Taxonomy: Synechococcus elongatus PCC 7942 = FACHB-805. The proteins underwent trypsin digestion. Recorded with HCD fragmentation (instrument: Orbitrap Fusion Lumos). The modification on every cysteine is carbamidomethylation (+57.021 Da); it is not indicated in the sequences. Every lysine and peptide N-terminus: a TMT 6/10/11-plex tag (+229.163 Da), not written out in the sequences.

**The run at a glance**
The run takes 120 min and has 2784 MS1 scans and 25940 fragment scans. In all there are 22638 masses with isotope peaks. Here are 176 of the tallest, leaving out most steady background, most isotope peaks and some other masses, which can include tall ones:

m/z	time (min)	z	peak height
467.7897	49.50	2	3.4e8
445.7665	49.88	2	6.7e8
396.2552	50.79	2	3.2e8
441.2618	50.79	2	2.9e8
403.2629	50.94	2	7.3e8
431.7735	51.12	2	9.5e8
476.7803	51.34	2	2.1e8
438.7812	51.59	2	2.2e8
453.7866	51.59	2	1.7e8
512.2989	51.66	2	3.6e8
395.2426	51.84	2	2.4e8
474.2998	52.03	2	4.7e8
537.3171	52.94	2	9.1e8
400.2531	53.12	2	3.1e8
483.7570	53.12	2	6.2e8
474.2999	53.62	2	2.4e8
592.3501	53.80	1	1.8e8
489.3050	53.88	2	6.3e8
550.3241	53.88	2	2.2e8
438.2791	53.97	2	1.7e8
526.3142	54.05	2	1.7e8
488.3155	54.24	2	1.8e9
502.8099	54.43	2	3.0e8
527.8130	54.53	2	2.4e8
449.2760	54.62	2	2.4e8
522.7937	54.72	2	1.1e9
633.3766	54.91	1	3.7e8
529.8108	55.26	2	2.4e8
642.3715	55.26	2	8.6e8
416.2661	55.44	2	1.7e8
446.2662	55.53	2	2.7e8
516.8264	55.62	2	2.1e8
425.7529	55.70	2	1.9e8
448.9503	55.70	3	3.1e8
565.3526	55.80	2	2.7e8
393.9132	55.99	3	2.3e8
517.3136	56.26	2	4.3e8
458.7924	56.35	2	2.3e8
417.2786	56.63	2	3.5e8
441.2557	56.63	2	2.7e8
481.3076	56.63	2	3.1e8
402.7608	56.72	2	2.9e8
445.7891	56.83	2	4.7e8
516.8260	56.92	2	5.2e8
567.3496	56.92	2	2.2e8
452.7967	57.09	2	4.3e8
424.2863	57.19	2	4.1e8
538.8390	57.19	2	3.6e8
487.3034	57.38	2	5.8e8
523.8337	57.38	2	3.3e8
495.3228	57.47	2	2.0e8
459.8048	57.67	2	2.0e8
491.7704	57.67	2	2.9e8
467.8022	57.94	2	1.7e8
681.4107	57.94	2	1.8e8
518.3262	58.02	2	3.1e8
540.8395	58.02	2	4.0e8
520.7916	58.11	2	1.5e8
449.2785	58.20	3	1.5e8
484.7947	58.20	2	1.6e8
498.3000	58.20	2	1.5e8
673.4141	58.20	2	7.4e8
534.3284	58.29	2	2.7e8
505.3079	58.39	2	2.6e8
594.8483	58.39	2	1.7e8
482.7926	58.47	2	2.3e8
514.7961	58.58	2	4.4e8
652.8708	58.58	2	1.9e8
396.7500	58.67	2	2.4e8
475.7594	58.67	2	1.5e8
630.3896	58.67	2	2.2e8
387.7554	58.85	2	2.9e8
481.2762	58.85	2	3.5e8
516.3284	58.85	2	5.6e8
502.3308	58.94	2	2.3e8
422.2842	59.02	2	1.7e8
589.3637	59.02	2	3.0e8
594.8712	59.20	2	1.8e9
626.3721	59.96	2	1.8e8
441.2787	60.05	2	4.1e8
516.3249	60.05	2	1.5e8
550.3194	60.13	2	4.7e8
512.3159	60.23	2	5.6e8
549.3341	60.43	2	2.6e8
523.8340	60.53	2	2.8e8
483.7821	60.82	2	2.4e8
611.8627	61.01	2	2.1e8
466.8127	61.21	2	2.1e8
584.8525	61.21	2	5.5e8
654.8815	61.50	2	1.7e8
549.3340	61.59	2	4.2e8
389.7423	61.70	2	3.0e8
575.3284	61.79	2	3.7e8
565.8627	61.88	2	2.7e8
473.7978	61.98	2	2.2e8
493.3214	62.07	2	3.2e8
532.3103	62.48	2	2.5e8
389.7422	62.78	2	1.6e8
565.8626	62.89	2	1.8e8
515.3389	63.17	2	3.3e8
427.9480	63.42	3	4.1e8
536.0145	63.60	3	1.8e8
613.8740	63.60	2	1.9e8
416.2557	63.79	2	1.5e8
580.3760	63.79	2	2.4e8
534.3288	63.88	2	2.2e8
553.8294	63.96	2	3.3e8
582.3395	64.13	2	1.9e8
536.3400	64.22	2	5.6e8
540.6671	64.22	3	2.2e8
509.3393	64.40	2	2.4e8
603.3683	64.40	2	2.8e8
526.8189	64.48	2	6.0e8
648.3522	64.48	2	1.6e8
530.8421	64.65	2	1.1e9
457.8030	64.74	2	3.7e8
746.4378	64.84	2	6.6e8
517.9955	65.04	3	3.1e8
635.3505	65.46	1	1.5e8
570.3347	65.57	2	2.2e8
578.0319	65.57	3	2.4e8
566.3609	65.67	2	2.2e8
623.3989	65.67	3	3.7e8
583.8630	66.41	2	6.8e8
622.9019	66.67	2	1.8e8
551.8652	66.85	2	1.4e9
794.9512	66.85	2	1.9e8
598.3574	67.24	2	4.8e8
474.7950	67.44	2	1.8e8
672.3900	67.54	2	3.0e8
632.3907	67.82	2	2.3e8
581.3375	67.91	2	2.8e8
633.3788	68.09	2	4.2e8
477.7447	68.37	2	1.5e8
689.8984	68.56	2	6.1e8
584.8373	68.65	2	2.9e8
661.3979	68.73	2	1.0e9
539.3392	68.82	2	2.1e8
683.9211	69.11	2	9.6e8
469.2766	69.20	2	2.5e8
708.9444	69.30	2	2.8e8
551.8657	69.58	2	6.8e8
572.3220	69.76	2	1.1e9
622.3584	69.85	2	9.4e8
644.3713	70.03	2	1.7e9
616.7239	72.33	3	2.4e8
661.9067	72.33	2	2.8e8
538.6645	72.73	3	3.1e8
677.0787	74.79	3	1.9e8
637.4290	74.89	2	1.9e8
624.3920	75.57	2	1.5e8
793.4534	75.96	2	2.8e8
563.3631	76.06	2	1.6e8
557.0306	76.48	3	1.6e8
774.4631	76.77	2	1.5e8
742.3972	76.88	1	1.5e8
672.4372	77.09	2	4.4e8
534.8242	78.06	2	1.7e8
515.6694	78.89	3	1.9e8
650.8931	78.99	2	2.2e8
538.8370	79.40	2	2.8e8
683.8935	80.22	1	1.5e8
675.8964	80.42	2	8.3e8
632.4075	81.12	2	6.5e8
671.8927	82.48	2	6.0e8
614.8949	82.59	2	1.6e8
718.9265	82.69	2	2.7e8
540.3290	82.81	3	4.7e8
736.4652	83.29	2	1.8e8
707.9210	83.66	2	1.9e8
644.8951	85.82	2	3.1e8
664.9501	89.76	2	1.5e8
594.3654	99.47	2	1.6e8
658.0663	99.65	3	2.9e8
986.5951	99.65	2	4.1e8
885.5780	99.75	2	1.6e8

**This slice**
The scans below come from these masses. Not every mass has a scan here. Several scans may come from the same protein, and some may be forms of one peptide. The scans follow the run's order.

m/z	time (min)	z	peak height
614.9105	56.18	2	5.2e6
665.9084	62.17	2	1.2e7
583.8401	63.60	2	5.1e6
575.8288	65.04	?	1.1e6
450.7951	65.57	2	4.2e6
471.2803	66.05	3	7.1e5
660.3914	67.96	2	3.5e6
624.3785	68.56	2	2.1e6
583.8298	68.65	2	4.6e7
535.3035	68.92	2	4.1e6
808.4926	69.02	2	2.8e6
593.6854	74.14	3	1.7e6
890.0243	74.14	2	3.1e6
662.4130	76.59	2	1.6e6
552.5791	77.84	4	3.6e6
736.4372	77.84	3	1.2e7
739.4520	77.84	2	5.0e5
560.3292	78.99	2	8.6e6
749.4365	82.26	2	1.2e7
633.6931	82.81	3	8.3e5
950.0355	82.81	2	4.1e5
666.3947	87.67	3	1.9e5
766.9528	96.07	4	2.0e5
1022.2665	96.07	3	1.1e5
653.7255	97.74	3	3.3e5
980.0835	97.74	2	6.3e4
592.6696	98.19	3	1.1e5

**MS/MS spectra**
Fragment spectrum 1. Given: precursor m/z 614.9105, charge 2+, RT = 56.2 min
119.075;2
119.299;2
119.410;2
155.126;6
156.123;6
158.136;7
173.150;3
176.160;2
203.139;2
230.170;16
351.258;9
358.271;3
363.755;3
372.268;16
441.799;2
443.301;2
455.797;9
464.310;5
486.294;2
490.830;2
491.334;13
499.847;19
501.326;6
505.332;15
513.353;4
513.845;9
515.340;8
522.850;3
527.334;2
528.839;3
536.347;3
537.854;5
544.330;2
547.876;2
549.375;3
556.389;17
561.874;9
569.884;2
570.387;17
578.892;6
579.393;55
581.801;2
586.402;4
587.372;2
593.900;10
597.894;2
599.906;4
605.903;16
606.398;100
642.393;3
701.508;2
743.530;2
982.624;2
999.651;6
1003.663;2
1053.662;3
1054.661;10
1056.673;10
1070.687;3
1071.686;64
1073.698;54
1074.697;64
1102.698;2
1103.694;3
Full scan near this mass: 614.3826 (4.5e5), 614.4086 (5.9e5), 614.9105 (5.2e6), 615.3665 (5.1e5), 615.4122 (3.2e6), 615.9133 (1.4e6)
Matched peaks: no assignments
Peptide candidates: no peptide assigned

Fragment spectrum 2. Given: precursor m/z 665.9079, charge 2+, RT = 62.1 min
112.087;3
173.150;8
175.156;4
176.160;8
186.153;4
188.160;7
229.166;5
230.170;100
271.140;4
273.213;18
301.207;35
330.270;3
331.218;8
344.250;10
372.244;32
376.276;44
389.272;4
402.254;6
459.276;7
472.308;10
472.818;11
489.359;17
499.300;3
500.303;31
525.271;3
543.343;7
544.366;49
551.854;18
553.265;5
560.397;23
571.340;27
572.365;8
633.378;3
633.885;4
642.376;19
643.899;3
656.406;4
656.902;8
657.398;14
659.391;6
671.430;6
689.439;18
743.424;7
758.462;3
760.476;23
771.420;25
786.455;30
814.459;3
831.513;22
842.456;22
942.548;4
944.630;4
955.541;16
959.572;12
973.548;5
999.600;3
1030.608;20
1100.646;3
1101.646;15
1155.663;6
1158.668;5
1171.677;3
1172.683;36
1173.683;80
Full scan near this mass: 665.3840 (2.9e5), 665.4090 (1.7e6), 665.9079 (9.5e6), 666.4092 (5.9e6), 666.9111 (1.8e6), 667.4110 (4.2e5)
Matched peaks:
| m/z | ion |
|---|---|
| 376.28 | y1 |
| 489.36 | y2 |
| 560.40 | y3 |
| 689.44 | y4 |
| 760.48 | y5 |
| 831.51 | y6 |
| 959.57 | y7 |
| 1030.61 | y8 |
| 301.21 | b1 |
| 372.24 | b2 |
| 500.30 | b3 |
| 571.34 | b4 |
| 642.38 | b5 |
| 771.42 | b6 |
| 842.46 | b7 |
| 955.54 | b8 |
| 671.43 | y4-H2O |
| 942.55 | y7-NH3 |
| 273.21 | a1 |
| 344.25 | a2 |
| 472.31 | a3 |
| 543.34 | a4 |
| 743.42 | a6 |
| 814.46 | a7 |
| 656.90 | precursor-H2O++ |
| 657.40 | precursor-NH3++ |
| 271.14 | AQA internal |
| 230.17 | cleaved tag |
Peptide candidates: {"AAQAAEALK": "99%"}
Source protein: Acetyl-coenzyme A carboxylase carboxyl transferase subunit alpha (accA, Q54766)

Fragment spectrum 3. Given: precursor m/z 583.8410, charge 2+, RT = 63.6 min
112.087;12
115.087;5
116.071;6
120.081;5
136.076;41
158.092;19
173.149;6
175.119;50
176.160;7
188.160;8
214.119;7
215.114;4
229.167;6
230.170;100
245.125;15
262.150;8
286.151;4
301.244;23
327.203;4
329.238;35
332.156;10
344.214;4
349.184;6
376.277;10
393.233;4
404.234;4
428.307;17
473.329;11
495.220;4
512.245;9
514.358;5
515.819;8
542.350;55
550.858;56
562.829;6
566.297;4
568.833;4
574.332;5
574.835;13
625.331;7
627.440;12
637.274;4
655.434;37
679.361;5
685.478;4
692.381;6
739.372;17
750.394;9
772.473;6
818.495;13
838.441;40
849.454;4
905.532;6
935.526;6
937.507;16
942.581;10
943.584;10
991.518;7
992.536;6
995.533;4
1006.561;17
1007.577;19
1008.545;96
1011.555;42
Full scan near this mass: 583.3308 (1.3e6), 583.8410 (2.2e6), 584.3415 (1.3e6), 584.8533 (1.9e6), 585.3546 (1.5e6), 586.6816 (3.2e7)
Matched peaks:
| m/z | ion |
|---|---|
| 175.12 | y1 |
| 262.15 | y2 |
| 349.18 | y3 |
| 512.25 | y4 |
| 625.33 | y5 |
| 739.37 | y6 |
| 838.44 | y7 |
| 329.24 | b1 |
| 428.31 | b2 |
| 542.35 | b3 |
| 655.43 | b4 |
| 818.50 | b5 |
| 905.53 | b6 |
| 158.09 | y1-NH3 |
| 245.13 | y2-NH3 |
| 332.16 | y3-NH3 |
| 495.22 | y4-NH3 |
| 301.24 | a1 |
| 514.36 | a3 |
| 627.44 | a4 |
| 574.84 | precursor-H2O++ |
| 214.12 | VN internal |
| 327.20 | VNI internal |
| 112.09 | immonium R-NH3 |
| 136.08 | immonium Y |
| 230.17 | cleaved tag |
Peptide candidates: {"VVNIYSSR": "99%"}
Source protein: Iron transport system substrate-binding protein (Synpcc7942_1409, Q31ND0)

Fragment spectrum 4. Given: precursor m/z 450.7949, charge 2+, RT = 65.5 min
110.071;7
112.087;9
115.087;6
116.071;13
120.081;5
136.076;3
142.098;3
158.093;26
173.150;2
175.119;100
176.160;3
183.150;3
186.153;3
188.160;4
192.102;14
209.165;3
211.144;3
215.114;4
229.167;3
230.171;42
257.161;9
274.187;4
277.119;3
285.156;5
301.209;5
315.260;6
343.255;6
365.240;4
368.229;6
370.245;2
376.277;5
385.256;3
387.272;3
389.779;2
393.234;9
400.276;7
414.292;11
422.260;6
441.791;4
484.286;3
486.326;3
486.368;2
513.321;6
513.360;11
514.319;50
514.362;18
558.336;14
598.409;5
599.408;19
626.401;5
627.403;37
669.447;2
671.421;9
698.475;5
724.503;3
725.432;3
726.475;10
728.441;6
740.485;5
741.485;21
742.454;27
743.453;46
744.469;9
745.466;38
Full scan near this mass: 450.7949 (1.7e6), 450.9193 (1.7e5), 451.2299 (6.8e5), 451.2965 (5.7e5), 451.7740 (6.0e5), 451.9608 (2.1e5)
Matched peaks:
| m/z | ion |
|---|---|
| 175.12 | y1 |
| 274.19 | y2 |
| 387.27 | y3 |
| 301.21 | b1 |
| 514.32 | b4 |
| 627.40 | b5 |
| 726.48 | b6 |
| 158.09 | y1-NH3 |
| 257.16 | y2-NH3 |
| 370.25 | y3-NH3 |
| 486.33 | a4 |
| 599.41 | a5 |
| 698.48 | a6 |
| 441.79 | precursor-H2O++ |
| 112.09 | immonium R-NH3 |
| 230.17 | cleaved tag |
Peptide candidates: {"AAAALVR": "70%"}
Source protein: Recombinase domain-containing protein (Synpcc7942_1166, Q31P23), if the peptide is right

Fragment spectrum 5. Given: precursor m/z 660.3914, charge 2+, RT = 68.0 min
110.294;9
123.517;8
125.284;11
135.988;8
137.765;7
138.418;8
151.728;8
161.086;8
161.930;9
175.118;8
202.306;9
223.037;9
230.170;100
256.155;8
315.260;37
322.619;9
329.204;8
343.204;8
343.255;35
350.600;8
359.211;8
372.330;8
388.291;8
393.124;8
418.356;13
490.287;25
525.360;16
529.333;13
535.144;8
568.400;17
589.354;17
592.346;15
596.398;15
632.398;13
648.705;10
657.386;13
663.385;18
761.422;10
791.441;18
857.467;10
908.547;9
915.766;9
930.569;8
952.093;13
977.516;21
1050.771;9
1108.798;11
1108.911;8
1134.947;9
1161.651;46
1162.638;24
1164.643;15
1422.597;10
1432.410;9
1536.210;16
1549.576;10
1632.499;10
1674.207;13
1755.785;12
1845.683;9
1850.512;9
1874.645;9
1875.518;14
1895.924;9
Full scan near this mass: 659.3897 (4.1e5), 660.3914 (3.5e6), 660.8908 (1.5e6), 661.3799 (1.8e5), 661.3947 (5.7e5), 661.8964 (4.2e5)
Matched peaks:
| m/z | ion |
|---|---|
| 592.35 | y3 |
| 663.39 | y4 |
| 791.44 | y5 |
| 977.52 | y6 |
| 343.26 | b1 |
| 529.33 | b2 |
| 657.39 | b3 |
| 857.47 | b5 |
| 315.26 | a1 |
| 230.17 | cleaved tag |
Peptide candidates: {"LWQAESK": "90%"}
Source protein: Iron transport system substrate-binding protein (Synpcc7942_1409, Q31ND0)

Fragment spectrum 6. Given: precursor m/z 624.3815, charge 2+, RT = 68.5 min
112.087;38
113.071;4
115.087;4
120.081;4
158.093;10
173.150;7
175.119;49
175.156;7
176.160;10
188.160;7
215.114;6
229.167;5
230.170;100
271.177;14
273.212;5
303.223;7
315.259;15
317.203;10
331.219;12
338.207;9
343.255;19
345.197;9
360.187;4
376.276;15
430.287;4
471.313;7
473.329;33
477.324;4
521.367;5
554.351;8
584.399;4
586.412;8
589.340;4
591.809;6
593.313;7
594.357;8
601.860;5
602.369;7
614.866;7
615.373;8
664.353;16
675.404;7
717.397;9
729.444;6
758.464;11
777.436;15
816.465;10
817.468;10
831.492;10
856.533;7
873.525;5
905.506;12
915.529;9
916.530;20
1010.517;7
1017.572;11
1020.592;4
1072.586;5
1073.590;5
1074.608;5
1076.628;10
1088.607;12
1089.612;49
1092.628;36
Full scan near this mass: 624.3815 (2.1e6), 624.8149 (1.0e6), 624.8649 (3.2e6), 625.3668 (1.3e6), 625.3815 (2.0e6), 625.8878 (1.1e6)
Matched peaks:
| m/z | ion |
|---|---|
| 175.12 | y1 |
| 905.51 | y8 |
| 343.26 | b1 |
| 471.31 | b2 |
| 584.40 | b3 |
| 758.46 | b5 |
| 158.09 | y1-NH3 |
| 360.19 | y3-NH3 |
| 315.26 | a1 |
| 615.37 | precursor-H2O++ |
| 112.09 | immonium R-NH3 |
| 230.17 | cleaved tag |
Peptide candidates: {"LQLSSITTR": "99%"}
Source protein: 16S rRNA (cytosine(967)-C(5))-methyltransferase (Synpcc7942_0962, Q31PM7)
Probably mixed in: FSEALPK, 2+, precursor 625.38. Ions: y1 376.28, y2 473.33, y3 586.41, b3 593.31, b4 664.35, b5 777.44, y6 873.53

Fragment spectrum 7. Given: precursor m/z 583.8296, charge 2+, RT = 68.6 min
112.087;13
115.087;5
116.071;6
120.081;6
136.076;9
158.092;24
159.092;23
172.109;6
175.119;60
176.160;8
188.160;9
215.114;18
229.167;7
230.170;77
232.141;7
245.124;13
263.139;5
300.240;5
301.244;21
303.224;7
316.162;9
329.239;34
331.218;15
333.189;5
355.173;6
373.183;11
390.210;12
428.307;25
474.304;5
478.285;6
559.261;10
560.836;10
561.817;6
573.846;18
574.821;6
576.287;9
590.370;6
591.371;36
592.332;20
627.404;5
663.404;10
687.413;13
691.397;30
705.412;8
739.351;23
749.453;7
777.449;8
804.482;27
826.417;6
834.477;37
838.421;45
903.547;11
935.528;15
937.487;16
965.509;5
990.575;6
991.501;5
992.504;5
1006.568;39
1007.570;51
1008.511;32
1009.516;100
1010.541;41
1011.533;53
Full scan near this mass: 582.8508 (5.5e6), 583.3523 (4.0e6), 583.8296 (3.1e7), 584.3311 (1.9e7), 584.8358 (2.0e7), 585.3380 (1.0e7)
Matched peaks:
| m/z | ion |
|---|---|
| 175.12 | y1 |
| 232.14 | y2 |
| 333.19 | y3 |
| 390.21 | y4 |
| 576.29 | y5 |
| 739.35 | y6 |
| 838.42 | y7 |
| 329.24 | b1 |
| 428.31 | b2 |
| 591.37 | b3 |
| 777.45 | b4 |
| 834.48 | b5 |
| 935.53 | b6 |
| 158.09 | y1-NH3 |
| 215.11 | y2-NH3 |
| 316.16 | y3-NH3 |
| 373.18 | y4-NH3 |
| 559.26 | y5-NH3 |
| 301.24 | a1 |
| 749.45 | a4 |
| 574.82 | precursor-H2O++ |
| 112.09 | immonium R-NH3 |
| 136.08 | immonium Y |
| 159.09 | immonium W |
| 230.17 | cleaved tag |
Peptide candidates: {"VVYWGTGR": "99%"}
Source protein: Small ribosomal subunit protein uS9 (rpsI, Q31L34)

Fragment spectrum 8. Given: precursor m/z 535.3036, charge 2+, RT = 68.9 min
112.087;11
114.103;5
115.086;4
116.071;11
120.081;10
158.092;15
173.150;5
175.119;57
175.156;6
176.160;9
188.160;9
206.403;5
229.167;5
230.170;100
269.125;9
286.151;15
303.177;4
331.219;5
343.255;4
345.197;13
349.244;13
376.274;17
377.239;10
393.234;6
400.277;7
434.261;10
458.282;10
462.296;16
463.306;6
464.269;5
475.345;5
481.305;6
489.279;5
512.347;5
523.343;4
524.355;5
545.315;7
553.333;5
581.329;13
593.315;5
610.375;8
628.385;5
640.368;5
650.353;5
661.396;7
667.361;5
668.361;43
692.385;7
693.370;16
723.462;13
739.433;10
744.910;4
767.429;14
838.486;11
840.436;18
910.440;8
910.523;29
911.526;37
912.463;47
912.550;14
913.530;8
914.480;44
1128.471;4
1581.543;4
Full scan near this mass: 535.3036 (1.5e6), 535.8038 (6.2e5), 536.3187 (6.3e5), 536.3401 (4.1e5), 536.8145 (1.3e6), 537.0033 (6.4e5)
Matched peaks:
| m/z | ion |
|---|---|
| 175.12 | y1 |
| 303.18 | y2 |
| 489.28 | y4 |
| 693.37 | y6 |
| 377.24 | b1 |
| 434.26 | b2 |
| 581.33 | b3 |
| 668.36 | b4 |
| 767.43 | b5 |
| 158.09 | y1-NH3 |
| 286.15 | y2-NH3 |
| 650.35 | b4-H2O |
| 349.24 | a1 |
| 553.33 | a3 |
| 640.37 | a4 |
| 739.43 | a5 |
| 112.09 | immonium R-NH3 |
| 120.08 | immonium F |
| 230.17 | cleaved tag |
Peptide candidates: {"FGFSVQR": "99%"}
Source protein: GUN4-like domain-containing protein (Synpcc7942_1883, Q31M06)

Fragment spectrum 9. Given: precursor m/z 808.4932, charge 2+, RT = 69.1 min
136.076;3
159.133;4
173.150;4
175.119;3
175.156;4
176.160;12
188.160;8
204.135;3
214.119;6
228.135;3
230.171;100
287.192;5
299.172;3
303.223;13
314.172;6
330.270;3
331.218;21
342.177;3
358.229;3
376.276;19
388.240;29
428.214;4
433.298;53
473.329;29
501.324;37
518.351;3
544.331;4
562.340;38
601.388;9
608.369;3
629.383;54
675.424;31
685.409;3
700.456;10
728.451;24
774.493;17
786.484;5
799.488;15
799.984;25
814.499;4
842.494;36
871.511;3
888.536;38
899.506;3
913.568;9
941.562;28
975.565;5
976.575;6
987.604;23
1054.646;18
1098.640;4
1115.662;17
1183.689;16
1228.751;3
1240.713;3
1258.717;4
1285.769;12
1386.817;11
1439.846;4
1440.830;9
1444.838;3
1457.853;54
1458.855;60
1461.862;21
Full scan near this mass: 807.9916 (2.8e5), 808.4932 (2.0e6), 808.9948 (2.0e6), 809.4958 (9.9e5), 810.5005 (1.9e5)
Matched peaks:
| m/z | ion |
|---|---|
| 376.28 | y1 |
| 433.30 | y2 |
| 562.34 | y3 |
| 675.42 | y4 |
| 774.49 | y5 |
| 888.54 | y6 |
| 987.60 | y7 |
| 1115.66 | y8 |
| 1228.75 | y9 |
| 1285.77 | y10 |
| 331.22 | b1 |
| 388.24 | b2 |
| 501.32 | b3 |
| 629.38 | b4 |
| 728.45 | b5 |
| 842.49 | b6 |
| 941.56 | b7 |
| 1054.65 | b8 |
| 1183.69 | b9 |
| 1240.71 | b10 |
| 544.33 | y3-H2O |
| 871.51 | y6-NH3 |
| 1098.64 | y8-NH3 |
| 303.22 | a1 |
| 473.33 | a3 |
| 601.39 | a4 |
| 700.46 | a5 |
| 814.50 | a6 |
| 913.57 | a7 |
| 799.49 | precursor-H2O++ |
| 799.98 | precursor-NH3++ |
| 214.12 | VN internal |
| 228.14 | QV internal |
| 299.17 | GIQ internal |
| 342.18 | QVN internal |
| 230.17 | cleaved tag |
Peptide candidates: {"TGIQVNVIEGK": "99%"}
Source protein: Iron transport system substrate-binding protein (Synpcc7942_1409, Q31ND0)

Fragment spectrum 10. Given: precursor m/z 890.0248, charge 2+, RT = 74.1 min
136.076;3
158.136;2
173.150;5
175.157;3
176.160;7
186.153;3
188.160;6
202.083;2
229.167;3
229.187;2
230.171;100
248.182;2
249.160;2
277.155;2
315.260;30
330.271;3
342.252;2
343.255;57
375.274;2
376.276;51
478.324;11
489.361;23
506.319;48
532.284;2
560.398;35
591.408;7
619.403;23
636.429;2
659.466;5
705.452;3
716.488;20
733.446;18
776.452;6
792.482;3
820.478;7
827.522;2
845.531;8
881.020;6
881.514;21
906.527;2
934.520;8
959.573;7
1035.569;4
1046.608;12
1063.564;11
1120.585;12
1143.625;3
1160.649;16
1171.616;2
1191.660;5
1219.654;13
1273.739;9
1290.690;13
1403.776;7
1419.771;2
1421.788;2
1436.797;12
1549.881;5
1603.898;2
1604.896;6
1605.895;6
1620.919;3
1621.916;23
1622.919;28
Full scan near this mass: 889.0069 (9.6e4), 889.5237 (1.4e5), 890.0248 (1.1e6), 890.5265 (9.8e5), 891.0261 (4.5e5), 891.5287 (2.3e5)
Matched peaks:
| m/z | ion |
|---|---|
| 376.28 | y1 |
| 489.36 | y2 |
| 560.40 | y3 |
| 659.47 | y4 |
| 716.49 | y5 |
| 845.53 | y6 |
| 959.57 | y7 |
| 1046.61 | y8 |
| 1160.65 | y9 |
| 1273.74 | y10 |
| 1436.80 | y11 |
| 343.26 | b1 |
| 506.32 | b2 |
| 619.40 | b3 |
| 733.45 | b4 |
| 820.48 | b5 |
| 934.52 | b6 |
| 1063.56 | b7 |
| 1120.59 | b8 |
| 1219.65 | b9 |
| 1290.69 | b10 |
| 1403.78 | b11 |
| 827.52 | y6-H2O |
| 1143.63 | y9-NH3 |
| 1419.77 | y11-NH3 |
| 315.26 | a1 |
| 478.32 | a2 |
| 591.41 | a3 |
| 705.45 | a4 |
| 792.48 | a5 |
| 906.53 | a6 |
| 1035.57 | a7 |
| 1191.66 | a9 |
| 881.02 | precursor-H2O++ |
| 881.51 | precursor-NH3++ |
| 202.08 | NS internal |
| 249.16 | YL-CO internal |
| 277.16 | YL internal |
| 136.08 | immonium Y |
| 230.17 | cleaved tag |
Peptide candidates: {"LYLNSNEGVAIK": "99%"}
Source protein: DUF2971 domain-containing protein (Synpcc7942_0761, Q31Q76)

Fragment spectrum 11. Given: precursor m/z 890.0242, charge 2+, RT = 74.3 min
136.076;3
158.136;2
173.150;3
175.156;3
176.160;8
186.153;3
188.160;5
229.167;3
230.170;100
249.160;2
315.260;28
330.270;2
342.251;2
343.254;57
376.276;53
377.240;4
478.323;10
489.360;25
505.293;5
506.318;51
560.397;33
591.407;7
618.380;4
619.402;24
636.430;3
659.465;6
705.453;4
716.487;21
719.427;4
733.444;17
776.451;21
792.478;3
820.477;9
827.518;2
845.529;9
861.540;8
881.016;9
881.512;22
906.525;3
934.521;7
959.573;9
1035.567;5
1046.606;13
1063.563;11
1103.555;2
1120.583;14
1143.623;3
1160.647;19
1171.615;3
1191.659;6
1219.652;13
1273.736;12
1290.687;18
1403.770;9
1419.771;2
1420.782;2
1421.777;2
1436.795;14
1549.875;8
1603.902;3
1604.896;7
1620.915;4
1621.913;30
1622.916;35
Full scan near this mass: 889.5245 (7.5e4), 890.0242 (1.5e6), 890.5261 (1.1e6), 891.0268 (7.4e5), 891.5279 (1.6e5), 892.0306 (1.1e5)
The same precursor as scan 10 and at about the same time. Shared peaks include scan 10's y4, y5, y6, y7, y8, y9, y10 and y11.
Matched peaks:
| m/z | ion |
|---|---|
| 376.28 | y1 |
| 489.36 | y2 |
| 560.40 | y3 |
| 659.47 | y4 |
| 716.49 | y5 |
| 845.53 | y6 |
| 959.57 | y7 |
| 1046.61 | y8 |
| 1160.65 | y9 |
| 1273.74 | y10 |
| 1436.80 | y11 |
| 343.25 | b1 |
| 506.32 | b2 |
| 619.40 | b3 |
| 733.44 | b4 |
| 820.48 | b5 |
| 934.52 | b6 |
| 1063.56 | b7 |
| 1120.58 | b8 |
| 1219.65 | b9 |
| 1290.69 | b10 |
| 1403.77 | b11 |
| 827.52 | y6-H2O |
| 1143.62 | y9-NH3 |
| 1419.77 | y11-NH3 |
| 1103.56 | b8-NH3 |
| 315.26 | a1 |
| 478.32 | a2 |
| 591.41 | a3 |
| 705.45 | a4 |
| 792.48 | a5 |
| 906.53 | a6 |
| 1035.57 | a7 |
| 1191.66 | a9 |
| 881.02 | precursor-H2O++ |
| 881.51 | precursor-NH3++ |
| 136.08 | immonium Y |
| 230.17 | cleaved tag |
| 1420.78 | y11-NH3 iso1 |
| 1421.78 | y11-NH3 iso2 |
Peptide candidates: {"LYLNSNEGVAIK": "99%"}
Source protein: DUF2971 domain-containing protein (Synpcc7942_0761, Q31Q76)

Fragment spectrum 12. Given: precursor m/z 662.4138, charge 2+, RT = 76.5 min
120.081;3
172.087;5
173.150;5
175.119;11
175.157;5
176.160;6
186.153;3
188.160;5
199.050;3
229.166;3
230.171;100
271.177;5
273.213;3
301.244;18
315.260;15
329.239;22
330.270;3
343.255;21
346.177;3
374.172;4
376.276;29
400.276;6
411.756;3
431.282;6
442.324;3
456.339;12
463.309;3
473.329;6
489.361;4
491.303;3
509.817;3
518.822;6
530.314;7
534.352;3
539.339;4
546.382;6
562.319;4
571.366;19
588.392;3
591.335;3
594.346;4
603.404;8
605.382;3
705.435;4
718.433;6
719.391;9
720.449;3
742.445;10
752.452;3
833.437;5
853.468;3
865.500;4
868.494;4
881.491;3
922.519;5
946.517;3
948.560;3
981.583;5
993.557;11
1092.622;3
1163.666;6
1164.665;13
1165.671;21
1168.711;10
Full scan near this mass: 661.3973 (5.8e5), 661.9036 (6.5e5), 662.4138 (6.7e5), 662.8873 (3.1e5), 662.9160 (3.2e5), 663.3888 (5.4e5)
Matched peaks:
| m/z | ion |
|---|---|
| 376.28 | y1 |
| 491.30 | y2 |
| 705.44 | y4 |
| 868.49 | y5 |
| 981.58 | y6 |
| 343.26 | b1 |
| 456.34 | b2 |
| 720.45 | b4 |
| 948.56 | b6 |
| 315.26 | a1 |
| 230.17 | cleaved tag |
Peptide candidates: {"ILYTIDK": "90%"}
Source protein: AAA domain-containing protein (Synpcc7942_2392, Q31KJ7)
Probably mixed in: VAGFDNIK, 2+, precursor 661.40. Ions: b2 400.28, y2 489.36, y3 603.40, y4 718.43, b5 719.39, b6 833.44, y5 865.50, y6 922.52, b7 946.52, y7 993.56

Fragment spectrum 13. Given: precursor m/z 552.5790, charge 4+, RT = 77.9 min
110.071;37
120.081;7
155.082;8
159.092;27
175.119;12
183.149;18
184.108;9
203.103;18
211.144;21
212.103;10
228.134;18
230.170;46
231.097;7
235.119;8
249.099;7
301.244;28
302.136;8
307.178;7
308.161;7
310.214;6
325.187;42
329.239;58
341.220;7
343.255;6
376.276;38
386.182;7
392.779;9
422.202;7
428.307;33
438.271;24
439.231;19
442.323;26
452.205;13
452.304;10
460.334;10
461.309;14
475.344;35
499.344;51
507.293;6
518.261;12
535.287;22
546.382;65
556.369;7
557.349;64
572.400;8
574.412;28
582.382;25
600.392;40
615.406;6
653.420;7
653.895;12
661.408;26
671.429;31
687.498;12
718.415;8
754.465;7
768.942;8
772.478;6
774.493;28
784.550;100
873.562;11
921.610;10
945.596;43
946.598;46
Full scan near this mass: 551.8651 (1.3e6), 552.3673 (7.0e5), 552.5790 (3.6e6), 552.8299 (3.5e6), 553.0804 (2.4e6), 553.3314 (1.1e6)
Matched peaks:
| m/z | ion |
|---|---|
| 376.28 | y1 |
| 475.34 | y2 |
| 574.41 | y3 |
| 687.50 | y4 |
| 784.55 | y5 |
| 392.78 | y5++ |
| 921.61 | y6 |
| 461.31 | y6++ |
| 653.90 | y9++ |
| 718.42 | y10++ |
| 768.94 | y11++ |
| 329.24 | b1 |
| 428.31 | b2 |
| 499.34 | b3 |
| 600.39 | b4 |
| 671.43 | b5 |
| 772.48 | b6 |
| 582.38 | b4-H2O |
| 653.42 | b5-H2O |
| 754.47 | b6-H2O |
| 301.24 | a1 |
| 572.40 | a4 |
| 183.15 | PL-CO internal |
| 203.10 | TE-CO internal |
| 211.14 | PL internal |
| 231.10 | TE internal |
| 235.12 | HP internal |
| 302.14 | ATE internal |
| 310.21 | PLV internal |
| 386.18 | AWQ internal |
| 452.21 | WQH internal |
| 110.07 | immonium H |
| 159.09 | immonium W |
| 230.17 | cleaved tag |
Peptide candidates: {"VVATATEAWQHPLVVK": "99%"}
Source protein: Alanine dehydrogenase (Synpcc7942_1760, Q31MC9)

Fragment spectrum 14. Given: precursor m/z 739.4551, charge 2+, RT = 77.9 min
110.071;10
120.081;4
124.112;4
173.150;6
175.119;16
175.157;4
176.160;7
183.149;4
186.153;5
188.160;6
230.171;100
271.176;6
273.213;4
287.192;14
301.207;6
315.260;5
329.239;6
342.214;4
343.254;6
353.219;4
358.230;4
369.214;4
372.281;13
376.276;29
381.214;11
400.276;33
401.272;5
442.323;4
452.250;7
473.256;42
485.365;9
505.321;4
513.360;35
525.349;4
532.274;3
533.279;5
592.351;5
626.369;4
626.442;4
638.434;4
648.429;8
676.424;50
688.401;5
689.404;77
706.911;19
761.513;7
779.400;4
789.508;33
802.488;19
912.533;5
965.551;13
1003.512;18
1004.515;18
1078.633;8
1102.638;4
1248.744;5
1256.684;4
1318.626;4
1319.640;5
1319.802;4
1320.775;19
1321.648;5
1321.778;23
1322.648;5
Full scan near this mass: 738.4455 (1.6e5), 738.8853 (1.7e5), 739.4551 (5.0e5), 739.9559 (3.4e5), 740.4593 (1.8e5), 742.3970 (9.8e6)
Matched peaks:
| m/z | ion |
|---|---|
| 376.28 | y1 |
| 505.32 | y2 |
| 592.35 | y3 |
| 689.40 | y4 |
| 802.49 | y5 |
| 965.55 | y6 |
| 1078.63 | y7 |
| 287.19 | b1 |
| 400.28 | b2 |
| 513.36 | b3 |
| 676.42 | b4 |
| 789.51 | b5 |
| 1102.64 | b8 |
| 372.28 | a2 |
| 485.37 | a3 |
| 648.43 | a4 |
| 761.51 | a5 |
| 230.17 | cleaved tag |
| 401.27 | b2 iso1 |
Peptide candidates: {"GLLYLPSEK": "99%"}
Source protein: GUN4-like domain-containing protein (Synpcc7942_1883, Q31M06)

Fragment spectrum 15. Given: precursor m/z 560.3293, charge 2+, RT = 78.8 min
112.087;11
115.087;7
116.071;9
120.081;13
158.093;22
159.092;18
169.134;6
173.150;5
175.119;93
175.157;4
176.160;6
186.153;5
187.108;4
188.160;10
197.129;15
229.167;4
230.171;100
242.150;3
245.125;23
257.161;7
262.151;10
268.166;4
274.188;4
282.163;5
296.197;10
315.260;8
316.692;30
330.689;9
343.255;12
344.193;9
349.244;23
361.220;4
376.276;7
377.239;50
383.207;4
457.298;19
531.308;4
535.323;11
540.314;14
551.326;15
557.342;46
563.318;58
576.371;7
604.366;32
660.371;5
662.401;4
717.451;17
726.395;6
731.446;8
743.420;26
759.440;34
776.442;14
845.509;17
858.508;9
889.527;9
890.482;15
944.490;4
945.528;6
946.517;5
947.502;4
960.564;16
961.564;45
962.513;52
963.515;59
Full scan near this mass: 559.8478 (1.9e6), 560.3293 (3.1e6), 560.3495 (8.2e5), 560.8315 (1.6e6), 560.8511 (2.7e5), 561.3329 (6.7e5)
Matched peaks:
| m/z | ion |
|---|---|
| 175.12 | y1 |
| 262.15 | y2 |
| 361.22 | y3 |
| 557.34 | y5 |
| 743.42 | y6 |
| 377.24 | b1 |
| 563.32 | b2 |
| 660.37 | b3 |
| 759.44 | b4 |
| 858.51 | b5 |
| 158.09 | y1-NH3 |
| 245.13 | y2-NH3 |
| 344.19 | y3-NH3 |
| 540.31 | y5-NH3 |
| 726.40 | y6-NH3 |
| 349.24 | a1 |
| 535.32 | a2 |
| 731.45 | a4 |
| 551.33 | precursor-H2O++ |
| 169.13 | PV-CO internal |
| 187.11 | VS internal |
| 197.13 | PV internal |
| 296.20 | PVV internal |
| 383.21 | WPV internal |
| 112.09 | immonium R-NH3 |
| 120.08 | immonium F |
| 159.09 | immonium W |
| 230.17 | cleaved tag |
Peptide candidates: {"FWPVVSR": "99%"}
Source protein: Glycine dehydrogenase (decarboxylating) (gcvP, Q31LJ2)
Probably mixed in: LNFLQVR, 2+, precursor 559.85. Ions: y2 274.19, b2 457.30, b3 604.37, y5 662.40, b4 717.45, y6 776.44, b5 845.51

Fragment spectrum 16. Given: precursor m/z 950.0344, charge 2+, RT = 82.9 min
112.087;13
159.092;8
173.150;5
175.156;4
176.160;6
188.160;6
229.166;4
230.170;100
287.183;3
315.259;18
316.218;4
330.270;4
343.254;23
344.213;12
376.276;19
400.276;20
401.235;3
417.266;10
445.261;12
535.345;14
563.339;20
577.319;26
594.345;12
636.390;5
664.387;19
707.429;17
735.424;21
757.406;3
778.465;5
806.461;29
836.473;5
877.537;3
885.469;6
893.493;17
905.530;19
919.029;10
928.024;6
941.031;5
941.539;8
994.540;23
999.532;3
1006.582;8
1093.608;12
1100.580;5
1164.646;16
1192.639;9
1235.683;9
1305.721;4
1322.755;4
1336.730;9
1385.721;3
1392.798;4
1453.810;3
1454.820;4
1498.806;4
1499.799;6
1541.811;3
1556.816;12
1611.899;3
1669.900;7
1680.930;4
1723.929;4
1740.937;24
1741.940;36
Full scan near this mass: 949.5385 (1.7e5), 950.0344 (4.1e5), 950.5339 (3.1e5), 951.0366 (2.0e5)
Matched peaks:
| m/z | ion |
|---|---|
| 376.28 | y1 |
| 594.35 | y2 |
| 707.43 | y3 |
| 836.47 | y4 |
| 893.49 | y5 |
| 994.54 | y6 |
| 1093.61 | y7 |
| 1164.65 | y8 |
| 1235.68 | y9 |
| 1336.73 | y10 |
| 1499.80 | y11 |
| 1556.82 | y12 |
| 343.25 | b1 |
| 400.28 | b2 |
| 563.34 | b3 |
| 664.39 | b4 |
| 735.42 | b5 |
| 806.46 | b6 |
| 905.53 | b7 |
| 1006.58 | b8 |
| 1192.64 | b10 |
| 1305.72 | b11 |
| 577.32 | y2-NH3 |
| 315.26 | a1 |
| 535.35 | a3 |
| 636.39 | a4 |
| 778.47 | a6 |
| 877.54 | a7 |
| 941.03 | precursor-H2O++ |
| 159.09 | immonium W |
| 230.17 | cleaved tag |
| 941.54 | precursor-H2O++ iso1 |
Peptide candidates: {"LGYTAAVTGELW[Dioxidation]K": "90%"}
Source protein: Nitrate/nitrite binding protein NrtA (nrtA, P38043)

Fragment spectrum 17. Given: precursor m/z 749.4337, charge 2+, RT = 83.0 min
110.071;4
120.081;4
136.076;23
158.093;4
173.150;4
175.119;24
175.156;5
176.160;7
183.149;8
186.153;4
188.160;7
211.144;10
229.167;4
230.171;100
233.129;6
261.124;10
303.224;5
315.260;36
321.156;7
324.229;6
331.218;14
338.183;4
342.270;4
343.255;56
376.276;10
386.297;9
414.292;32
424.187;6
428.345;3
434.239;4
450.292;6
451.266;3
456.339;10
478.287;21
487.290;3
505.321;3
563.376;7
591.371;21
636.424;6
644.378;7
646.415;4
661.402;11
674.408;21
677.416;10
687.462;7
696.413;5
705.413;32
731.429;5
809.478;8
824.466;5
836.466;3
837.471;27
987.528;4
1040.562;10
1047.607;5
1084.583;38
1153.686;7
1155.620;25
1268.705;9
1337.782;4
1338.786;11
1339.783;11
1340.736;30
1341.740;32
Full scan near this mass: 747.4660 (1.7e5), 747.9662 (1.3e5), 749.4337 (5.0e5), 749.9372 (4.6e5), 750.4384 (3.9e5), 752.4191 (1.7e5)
Matched peaks:
| m/z | ion |
|---|---|
| 175.12 | y1 |
| 338.18 | y2 |
| 451.27 | y3 |
| 661.40 | y5 |
| 824.47 | y6 |
| 987.53 | y7 |
| 1084.58 | y8 |
| 1155.62 | y9 |
| 343.26 | b1 |
| 414.29 | b2 |
| 674.41 | b4 |
| 837.47 | b5 |
| 1047.61 | b7 |
| 158.09 | y1-NH3 |
| 321.16 | y2-NH3 |
| 434.24 | y3-NH3 |
| 644.38 | y5-NH3 |
| 315.26 | a1 |
| 386.30 | a2 |
| 646.42 | a4 |
| 809.48 | a5 |
| 183.15 | PI-CO internal |
| 211.14 | PI internal |
| 233.13 | PY-CO internal |
| 261.12 | PY internal |
| 324.23 | PIL internal |
| 424.19 | PYY internal |
| 487.29 | YPIL internal |
| 136.08 | immonium Y |
| 230.17 | cleaved tag |
Peptide candidates: {"LAPYYPILYR": "99%"}
Source protein: Glycine dehydrogenase (decarboxylating) (gcvP, Q31LJ2)

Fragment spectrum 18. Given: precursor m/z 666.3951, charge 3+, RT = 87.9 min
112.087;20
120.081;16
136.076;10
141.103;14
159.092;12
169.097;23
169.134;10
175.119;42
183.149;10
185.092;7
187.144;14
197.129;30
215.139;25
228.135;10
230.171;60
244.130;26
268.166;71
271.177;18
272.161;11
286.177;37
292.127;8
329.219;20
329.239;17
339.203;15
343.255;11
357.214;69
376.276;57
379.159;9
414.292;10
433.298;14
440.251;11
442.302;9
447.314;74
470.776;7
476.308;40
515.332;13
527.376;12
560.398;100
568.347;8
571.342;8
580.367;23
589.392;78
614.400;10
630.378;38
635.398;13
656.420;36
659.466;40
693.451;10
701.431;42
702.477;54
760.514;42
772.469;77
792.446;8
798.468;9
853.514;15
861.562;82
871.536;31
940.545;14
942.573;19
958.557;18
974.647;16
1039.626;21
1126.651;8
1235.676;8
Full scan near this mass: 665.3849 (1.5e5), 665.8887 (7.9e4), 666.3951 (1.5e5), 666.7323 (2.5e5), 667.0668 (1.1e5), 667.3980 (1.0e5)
Matched peaks: no assignments
Peptide candidates: no peptide assigned

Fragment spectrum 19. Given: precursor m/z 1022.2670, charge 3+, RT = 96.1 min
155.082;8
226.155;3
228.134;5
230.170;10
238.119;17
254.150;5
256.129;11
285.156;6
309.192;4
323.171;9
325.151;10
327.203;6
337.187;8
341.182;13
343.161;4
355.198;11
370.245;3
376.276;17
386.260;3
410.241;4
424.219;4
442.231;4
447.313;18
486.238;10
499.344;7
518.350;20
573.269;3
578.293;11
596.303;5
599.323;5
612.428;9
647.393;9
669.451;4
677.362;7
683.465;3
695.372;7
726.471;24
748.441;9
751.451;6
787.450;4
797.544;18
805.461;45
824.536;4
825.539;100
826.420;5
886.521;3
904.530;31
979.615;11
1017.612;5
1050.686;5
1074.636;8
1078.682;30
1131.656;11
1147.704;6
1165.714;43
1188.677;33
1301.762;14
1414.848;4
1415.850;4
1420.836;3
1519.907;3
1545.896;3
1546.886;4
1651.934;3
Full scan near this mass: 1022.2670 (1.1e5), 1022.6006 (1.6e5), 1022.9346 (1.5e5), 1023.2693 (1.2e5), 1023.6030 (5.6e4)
Matched peaks:
| m/z | ion |
|---|---|
| 376.28 | y1 |
| 447.31 | y2 |
| 518.35 | y3 |
| 647.39 | y4 |
| 748.44 | y5 |
| 805.46 | y6 |
| 904.53 | y7 |
| 1017.61 | y8 |
| 1074.64 | y9 |
| 1131.66 | y10 |
| 1188.68 | y11 |
| 1301.76 | y12 |
| 1414.85 | y13 |
| 1545.90 | y14 |
| 386.26 | b2 |
| 499.34 | b3 |
| 612.43 | b4 |
| 669.45 | b5 |
| 726.47 | b6 |
| 825.54 | b7 |
| 979.62 | b9 |
| 1078.68 | b10 |
| 1165.71 | b11 |
| 1420.84 | b14 |
| 1519.91 | b15 |
| 787.45 | y6-H2O |
| 886.52 | y7-H2O |
| 1147.70 | b11-H2O |
| 797.54 | a7 |
| 1050.69 | a10 |
| 155.08 | PG internal |
| 228.13 | LGG internal |
| 238.12 | PGT-H2O internal |
| 254.15 | GVP internal |
| 256.13 | PGT internal |
| 285.16 | LGGG internal |
| 327.20 | LGGV internal |
| 341.18 | PGVS internal |
| 343.16 | SPGT internal |
| 355.20 | PGTV internal |
| 486.24 | PGTVM internal |
| 599.32 | PGTVMI internal |
| 230.17 | cleaved tag |
| 1415.85 | y13 iso1 |
| 1546.89 | y14 iso1 |
Peptide candidates: {"GVLLGGVPGVSPGTVMILGGGIVGTEAAK": "99%"}
Source protein: Alanine dehydrogenase (Synpcc7942_1760, Q31MC9)

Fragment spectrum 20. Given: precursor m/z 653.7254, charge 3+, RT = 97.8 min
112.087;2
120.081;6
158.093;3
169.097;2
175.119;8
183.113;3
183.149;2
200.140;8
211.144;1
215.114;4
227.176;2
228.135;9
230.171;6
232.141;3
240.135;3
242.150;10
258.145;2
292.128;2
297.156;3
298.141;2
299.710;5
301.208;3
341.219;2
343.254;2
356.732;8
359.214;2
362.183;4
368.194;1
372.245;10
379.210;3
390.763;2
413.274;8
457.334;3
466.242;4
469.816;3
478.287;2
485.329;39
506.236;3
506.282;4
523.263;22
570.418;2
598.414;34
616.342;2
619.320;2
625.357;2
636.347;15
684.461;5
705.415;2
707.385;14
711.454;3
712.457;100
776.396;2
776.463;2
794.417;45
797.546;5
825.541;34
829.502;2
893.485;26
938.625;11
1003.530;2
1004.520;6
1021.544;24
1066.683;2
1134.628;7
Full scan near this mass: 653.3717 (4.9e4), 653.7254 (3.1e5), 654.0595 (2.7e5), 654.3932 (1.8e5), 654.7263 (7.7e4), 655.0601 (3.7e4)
Matched peaks:
| m/z | ion |
|---|---|
| 175.12 | y1 |
| 232.14 | y2 |
| 379.21 | y3 |
| 466.24 | y4 |
| 523.26 | y5 |
| 636.35 | y6 |
| 707.39 | y7 |
| 794.42 | y8 |
| 893.49 | y9 |
| 1021.54 | y10 |
| 1134.63 | y11 |
| 301.21 | b1 |
| 372.25 | b2 |
| 485.33 | b3 |
| 598.41 | b4 |
| 712.46 | b5 |
| 825.54 | b6 |
| 938.63 | b7 |
| 1066.68 | b8 |
| 158.09 | y1-NH3 |
| 215.11 | y2-NH3 |
| 362.18 | y3-NH3 |
| 506.24 | y5-NH3 |
| 619.32 | y6-NH3 |
| 1003.53 | y10-H2O |
| 1004.52 | y10-NH3 |
| 457.33 | a3 |
| 570.42 | a4 |
| 684.46 | a5 |
| 797.55 | a6 |
| 200.14 | IN-CO internal |
| 227.18 | LI internal |
| 228.14 | IN internal |
| 240.14 | VSA-H2O internal |
| 242.15 | LQ internal |
| 258.15 | VSA internal |
| 292.13 | GSF internal |
| 341.22 | LIN internal |
| 112.09 | immonium R-NH3 |
| 120.08 | immonium F |
| 230.17 | cleaved tag |
Peptide candidates: {"AALINILQVSAIGSFGR": "99%"}
Source protein: Carboxysome shell protein CcmP (ccmP, Q31QW7)

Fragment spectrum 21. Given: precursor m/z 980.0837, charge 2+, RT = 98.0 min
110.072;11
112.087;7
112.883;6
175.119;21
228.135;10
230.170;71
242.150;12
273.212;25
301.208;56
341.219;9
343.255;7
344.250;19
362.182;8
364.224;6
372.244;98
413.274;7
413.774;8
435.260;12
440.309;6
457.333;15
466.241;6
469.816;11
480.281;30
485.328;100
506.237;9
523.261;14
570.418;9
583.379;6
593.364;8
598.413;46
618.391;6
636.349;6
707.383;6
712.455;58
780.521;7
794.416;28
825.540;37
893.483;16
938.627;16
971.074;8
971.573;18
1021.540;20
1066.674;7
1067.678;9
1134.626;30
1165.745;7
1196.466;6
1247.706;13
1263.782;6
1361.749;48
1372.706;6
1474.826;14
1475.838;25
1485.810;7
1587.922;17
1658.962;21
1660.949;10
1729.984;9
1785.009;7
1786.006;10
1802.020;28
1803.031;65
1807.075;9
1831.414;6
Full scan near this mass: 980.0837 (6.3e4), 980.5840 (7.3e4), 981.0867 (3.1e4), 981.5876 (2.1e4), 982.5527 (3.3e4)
Same neutral mass as scan 20, at another charge and at about the same time. Recurring here: scan 20's y4, y5, y6, y7, y8, y9, y10 and y11.
Matched peaks:
| m/z | ion |
|---|---|
| 175.12 | y1 |
| 466.24 | y4 |
| 523.26 | y5 |
| 636.35 | y6 |
| 707.38 | y7 |
| 794.42 | y8 |
| 893.48 | y9 |
| 1021.54 | y10 |
| 1134.63 | y11 |
| 1247.71 | y12 |
| 1361.75 | y13 |
| 1474.83 | y14 |
| 1587.92 | y15 |
| 1658.96 | y16 |
| 301.21 | b1 |
| 372.24 | b2 |
| 485.33 | b3 |
| 598.41 | b4 |
| 712.46 | b5 |
| 825.54 | b6 |
| 938.63 | b7 |
| 1066.67 | b8 |
| 1165.75 | b9 |
| 362.18 | y3-NH3 |
| 506.24 | y5-NH3 |
| 273.21 | a1 |
| 344.25 | a2 |
| 457.33 | a3 |
| 570.42 | a4 |
| 971.07 | precursor-H2O++ |
| 971.57 | precursor-NH3++ |
| 228.14 | IN internal |
| 242.15 | LQ internal |
| 341.22 | LIN internal |
| 112.09 | immonium R-NH3 |
| 230.17 | cleaved tag |
| 1067.68 | b8 iso1 |
Peptide candidates: {"AALINILQVSAIGSFGR": "99%"}
Source protein: Carboxysome shell protein CcmP (ccmP, Q31QW7)

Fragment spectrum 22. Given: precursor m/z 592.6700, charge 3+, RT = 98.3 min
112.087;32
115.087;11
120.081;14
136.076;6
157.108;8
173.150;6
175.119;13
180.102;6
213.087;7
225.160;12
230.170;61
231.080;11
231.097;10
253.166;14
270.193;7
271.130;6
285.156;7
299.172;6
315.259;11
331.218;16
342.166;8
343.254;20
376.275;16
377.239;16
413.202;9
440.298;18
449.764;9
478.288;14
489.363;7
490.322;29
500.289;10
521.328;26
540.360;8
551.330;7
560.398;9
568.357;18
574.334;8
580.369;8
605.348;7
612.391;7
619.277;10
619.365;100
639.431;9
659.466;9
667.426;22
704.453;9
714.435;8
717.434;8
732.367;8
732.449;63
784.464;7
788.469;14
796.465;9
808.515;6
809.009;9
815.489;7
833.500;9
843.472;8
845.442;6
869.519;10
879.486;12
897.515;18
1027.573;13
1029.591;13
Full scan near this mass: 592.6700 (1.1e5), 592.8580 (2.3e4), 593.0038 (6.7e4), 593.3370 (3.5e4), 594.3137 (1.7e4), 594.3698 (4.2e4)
Matched peaks: no assignments
Peptide candidates: unidentified

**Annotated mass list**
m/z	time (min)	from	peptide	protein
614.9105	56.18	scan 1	not assigned	-
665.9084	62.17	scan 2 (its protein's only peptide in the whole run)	AAQAAEALK	accA (rests on one peptide)
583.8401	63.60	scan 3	VVNIYSSR	Iron transport system substrate-binding protein (Q31ND0)
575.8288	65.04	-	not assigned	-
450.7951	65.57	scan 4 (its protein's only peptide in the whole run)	AAAALVR (uncertain)	Recombinase domain-containing protein (Q31P23), if the peptide is right (rests on one peptide)
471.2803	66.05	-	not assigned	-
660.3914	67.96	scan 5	LWQAESK	Iron transport system substrate-binding protein (Q31ND0)
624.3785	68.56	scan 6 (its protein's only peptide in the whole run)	LQLSSITTR	16S rRNA (cytosine(967)-C(5))-methyltransferase (Q31PM7) (rests on one peptide)
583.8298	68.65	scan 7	VVYWGTGR	rpsI
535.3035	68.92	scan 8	FGFSVQR	GUN4-like domain-containing protein (Q31M06)
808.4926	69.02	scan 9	TGIQVNVIEGK	Iron transport system substrate-binding protein (Q31ND0)
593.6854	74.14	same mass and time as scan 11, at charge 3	LYLNSNEGVAIK	DUF2971 domain-containing protein (Q31Q76)
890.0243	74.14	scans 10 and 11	LYLNSNEGVAIK	DUF2971 domain-containing protein (Q31Q76)
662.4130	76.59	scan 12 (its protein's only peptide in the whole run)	ILYTIDK	AAA domain-containing protein (Q31KJ7) (rests on one peptide)
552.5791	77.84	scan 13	VVATATEAWQHPLVVK	Alanine dehydrogenase (Q31MC9)
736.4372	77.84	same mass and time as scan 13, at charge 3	VVATATEAWQHPLVVK	Alanine dehydrogenase (Q31MC9)
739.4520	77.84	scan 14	GLLYLPSEK	GUN4-like domain-containing protein (Q31M06)
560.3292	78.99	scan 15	FWPVVSR	gcvP
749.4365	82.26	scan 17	LAPYYPILYR	gcvP
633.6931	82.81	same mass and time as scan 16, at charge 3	LGYTAAVTGELW[Dioxidation]K	nrtA
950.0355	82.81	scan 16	LGYTAAVTGELW[Dioxidation]K	nrtA
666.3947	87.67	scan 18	not assigned	-
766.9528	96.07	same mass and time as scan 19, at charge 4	GVLLGGVPGVSPGTVMILGGGIVGTEAAK	Alanine dehydrogenase (Q31MC9)
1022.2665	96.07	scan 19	GVLLGGVPGVSPGTVMILGGGIVGTEAAK	Alanine dehydrogenase (Q31MC9)
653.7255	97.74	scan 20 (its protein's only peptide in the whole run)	AALINILQVSAIGSFGR	ccmP (rests on one peptide)
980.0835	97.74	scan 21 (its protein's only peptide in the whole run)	AALINILQVSAIGSFGR	ccmP (rests on one peptide)
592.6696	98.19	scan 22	not assigned	-

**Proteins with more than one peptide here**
- Scans 3, 5 and 9: 3 peptides of Iron transport system substrate-binding protein (Synpcc7942_1409, Q31ND0). These scans cover residues 30-37, 53-63 and 91-97 of its 340 residues.
- Scans 8 and 14: 2 peptides of GUN4-like domain-containing protein (Synpcc7942_1883, Q31M06). These scans cover residues 87-95 and 164-170 of its 239 residues.
- Scans 13 and 19: 2 peptides of Alanine dehydrogenase (Synpcc7942_1760, Q31MC9). These scans cover residues 57-72 and 156-184 of its 363 residues.
- Scans 15 and 17: 2 peptides of Glycine dehydrogenase (decarboxylating) (gcvP, Q31LJ2). These scans cover residues 787-796 and 924-930 of its 953 residues.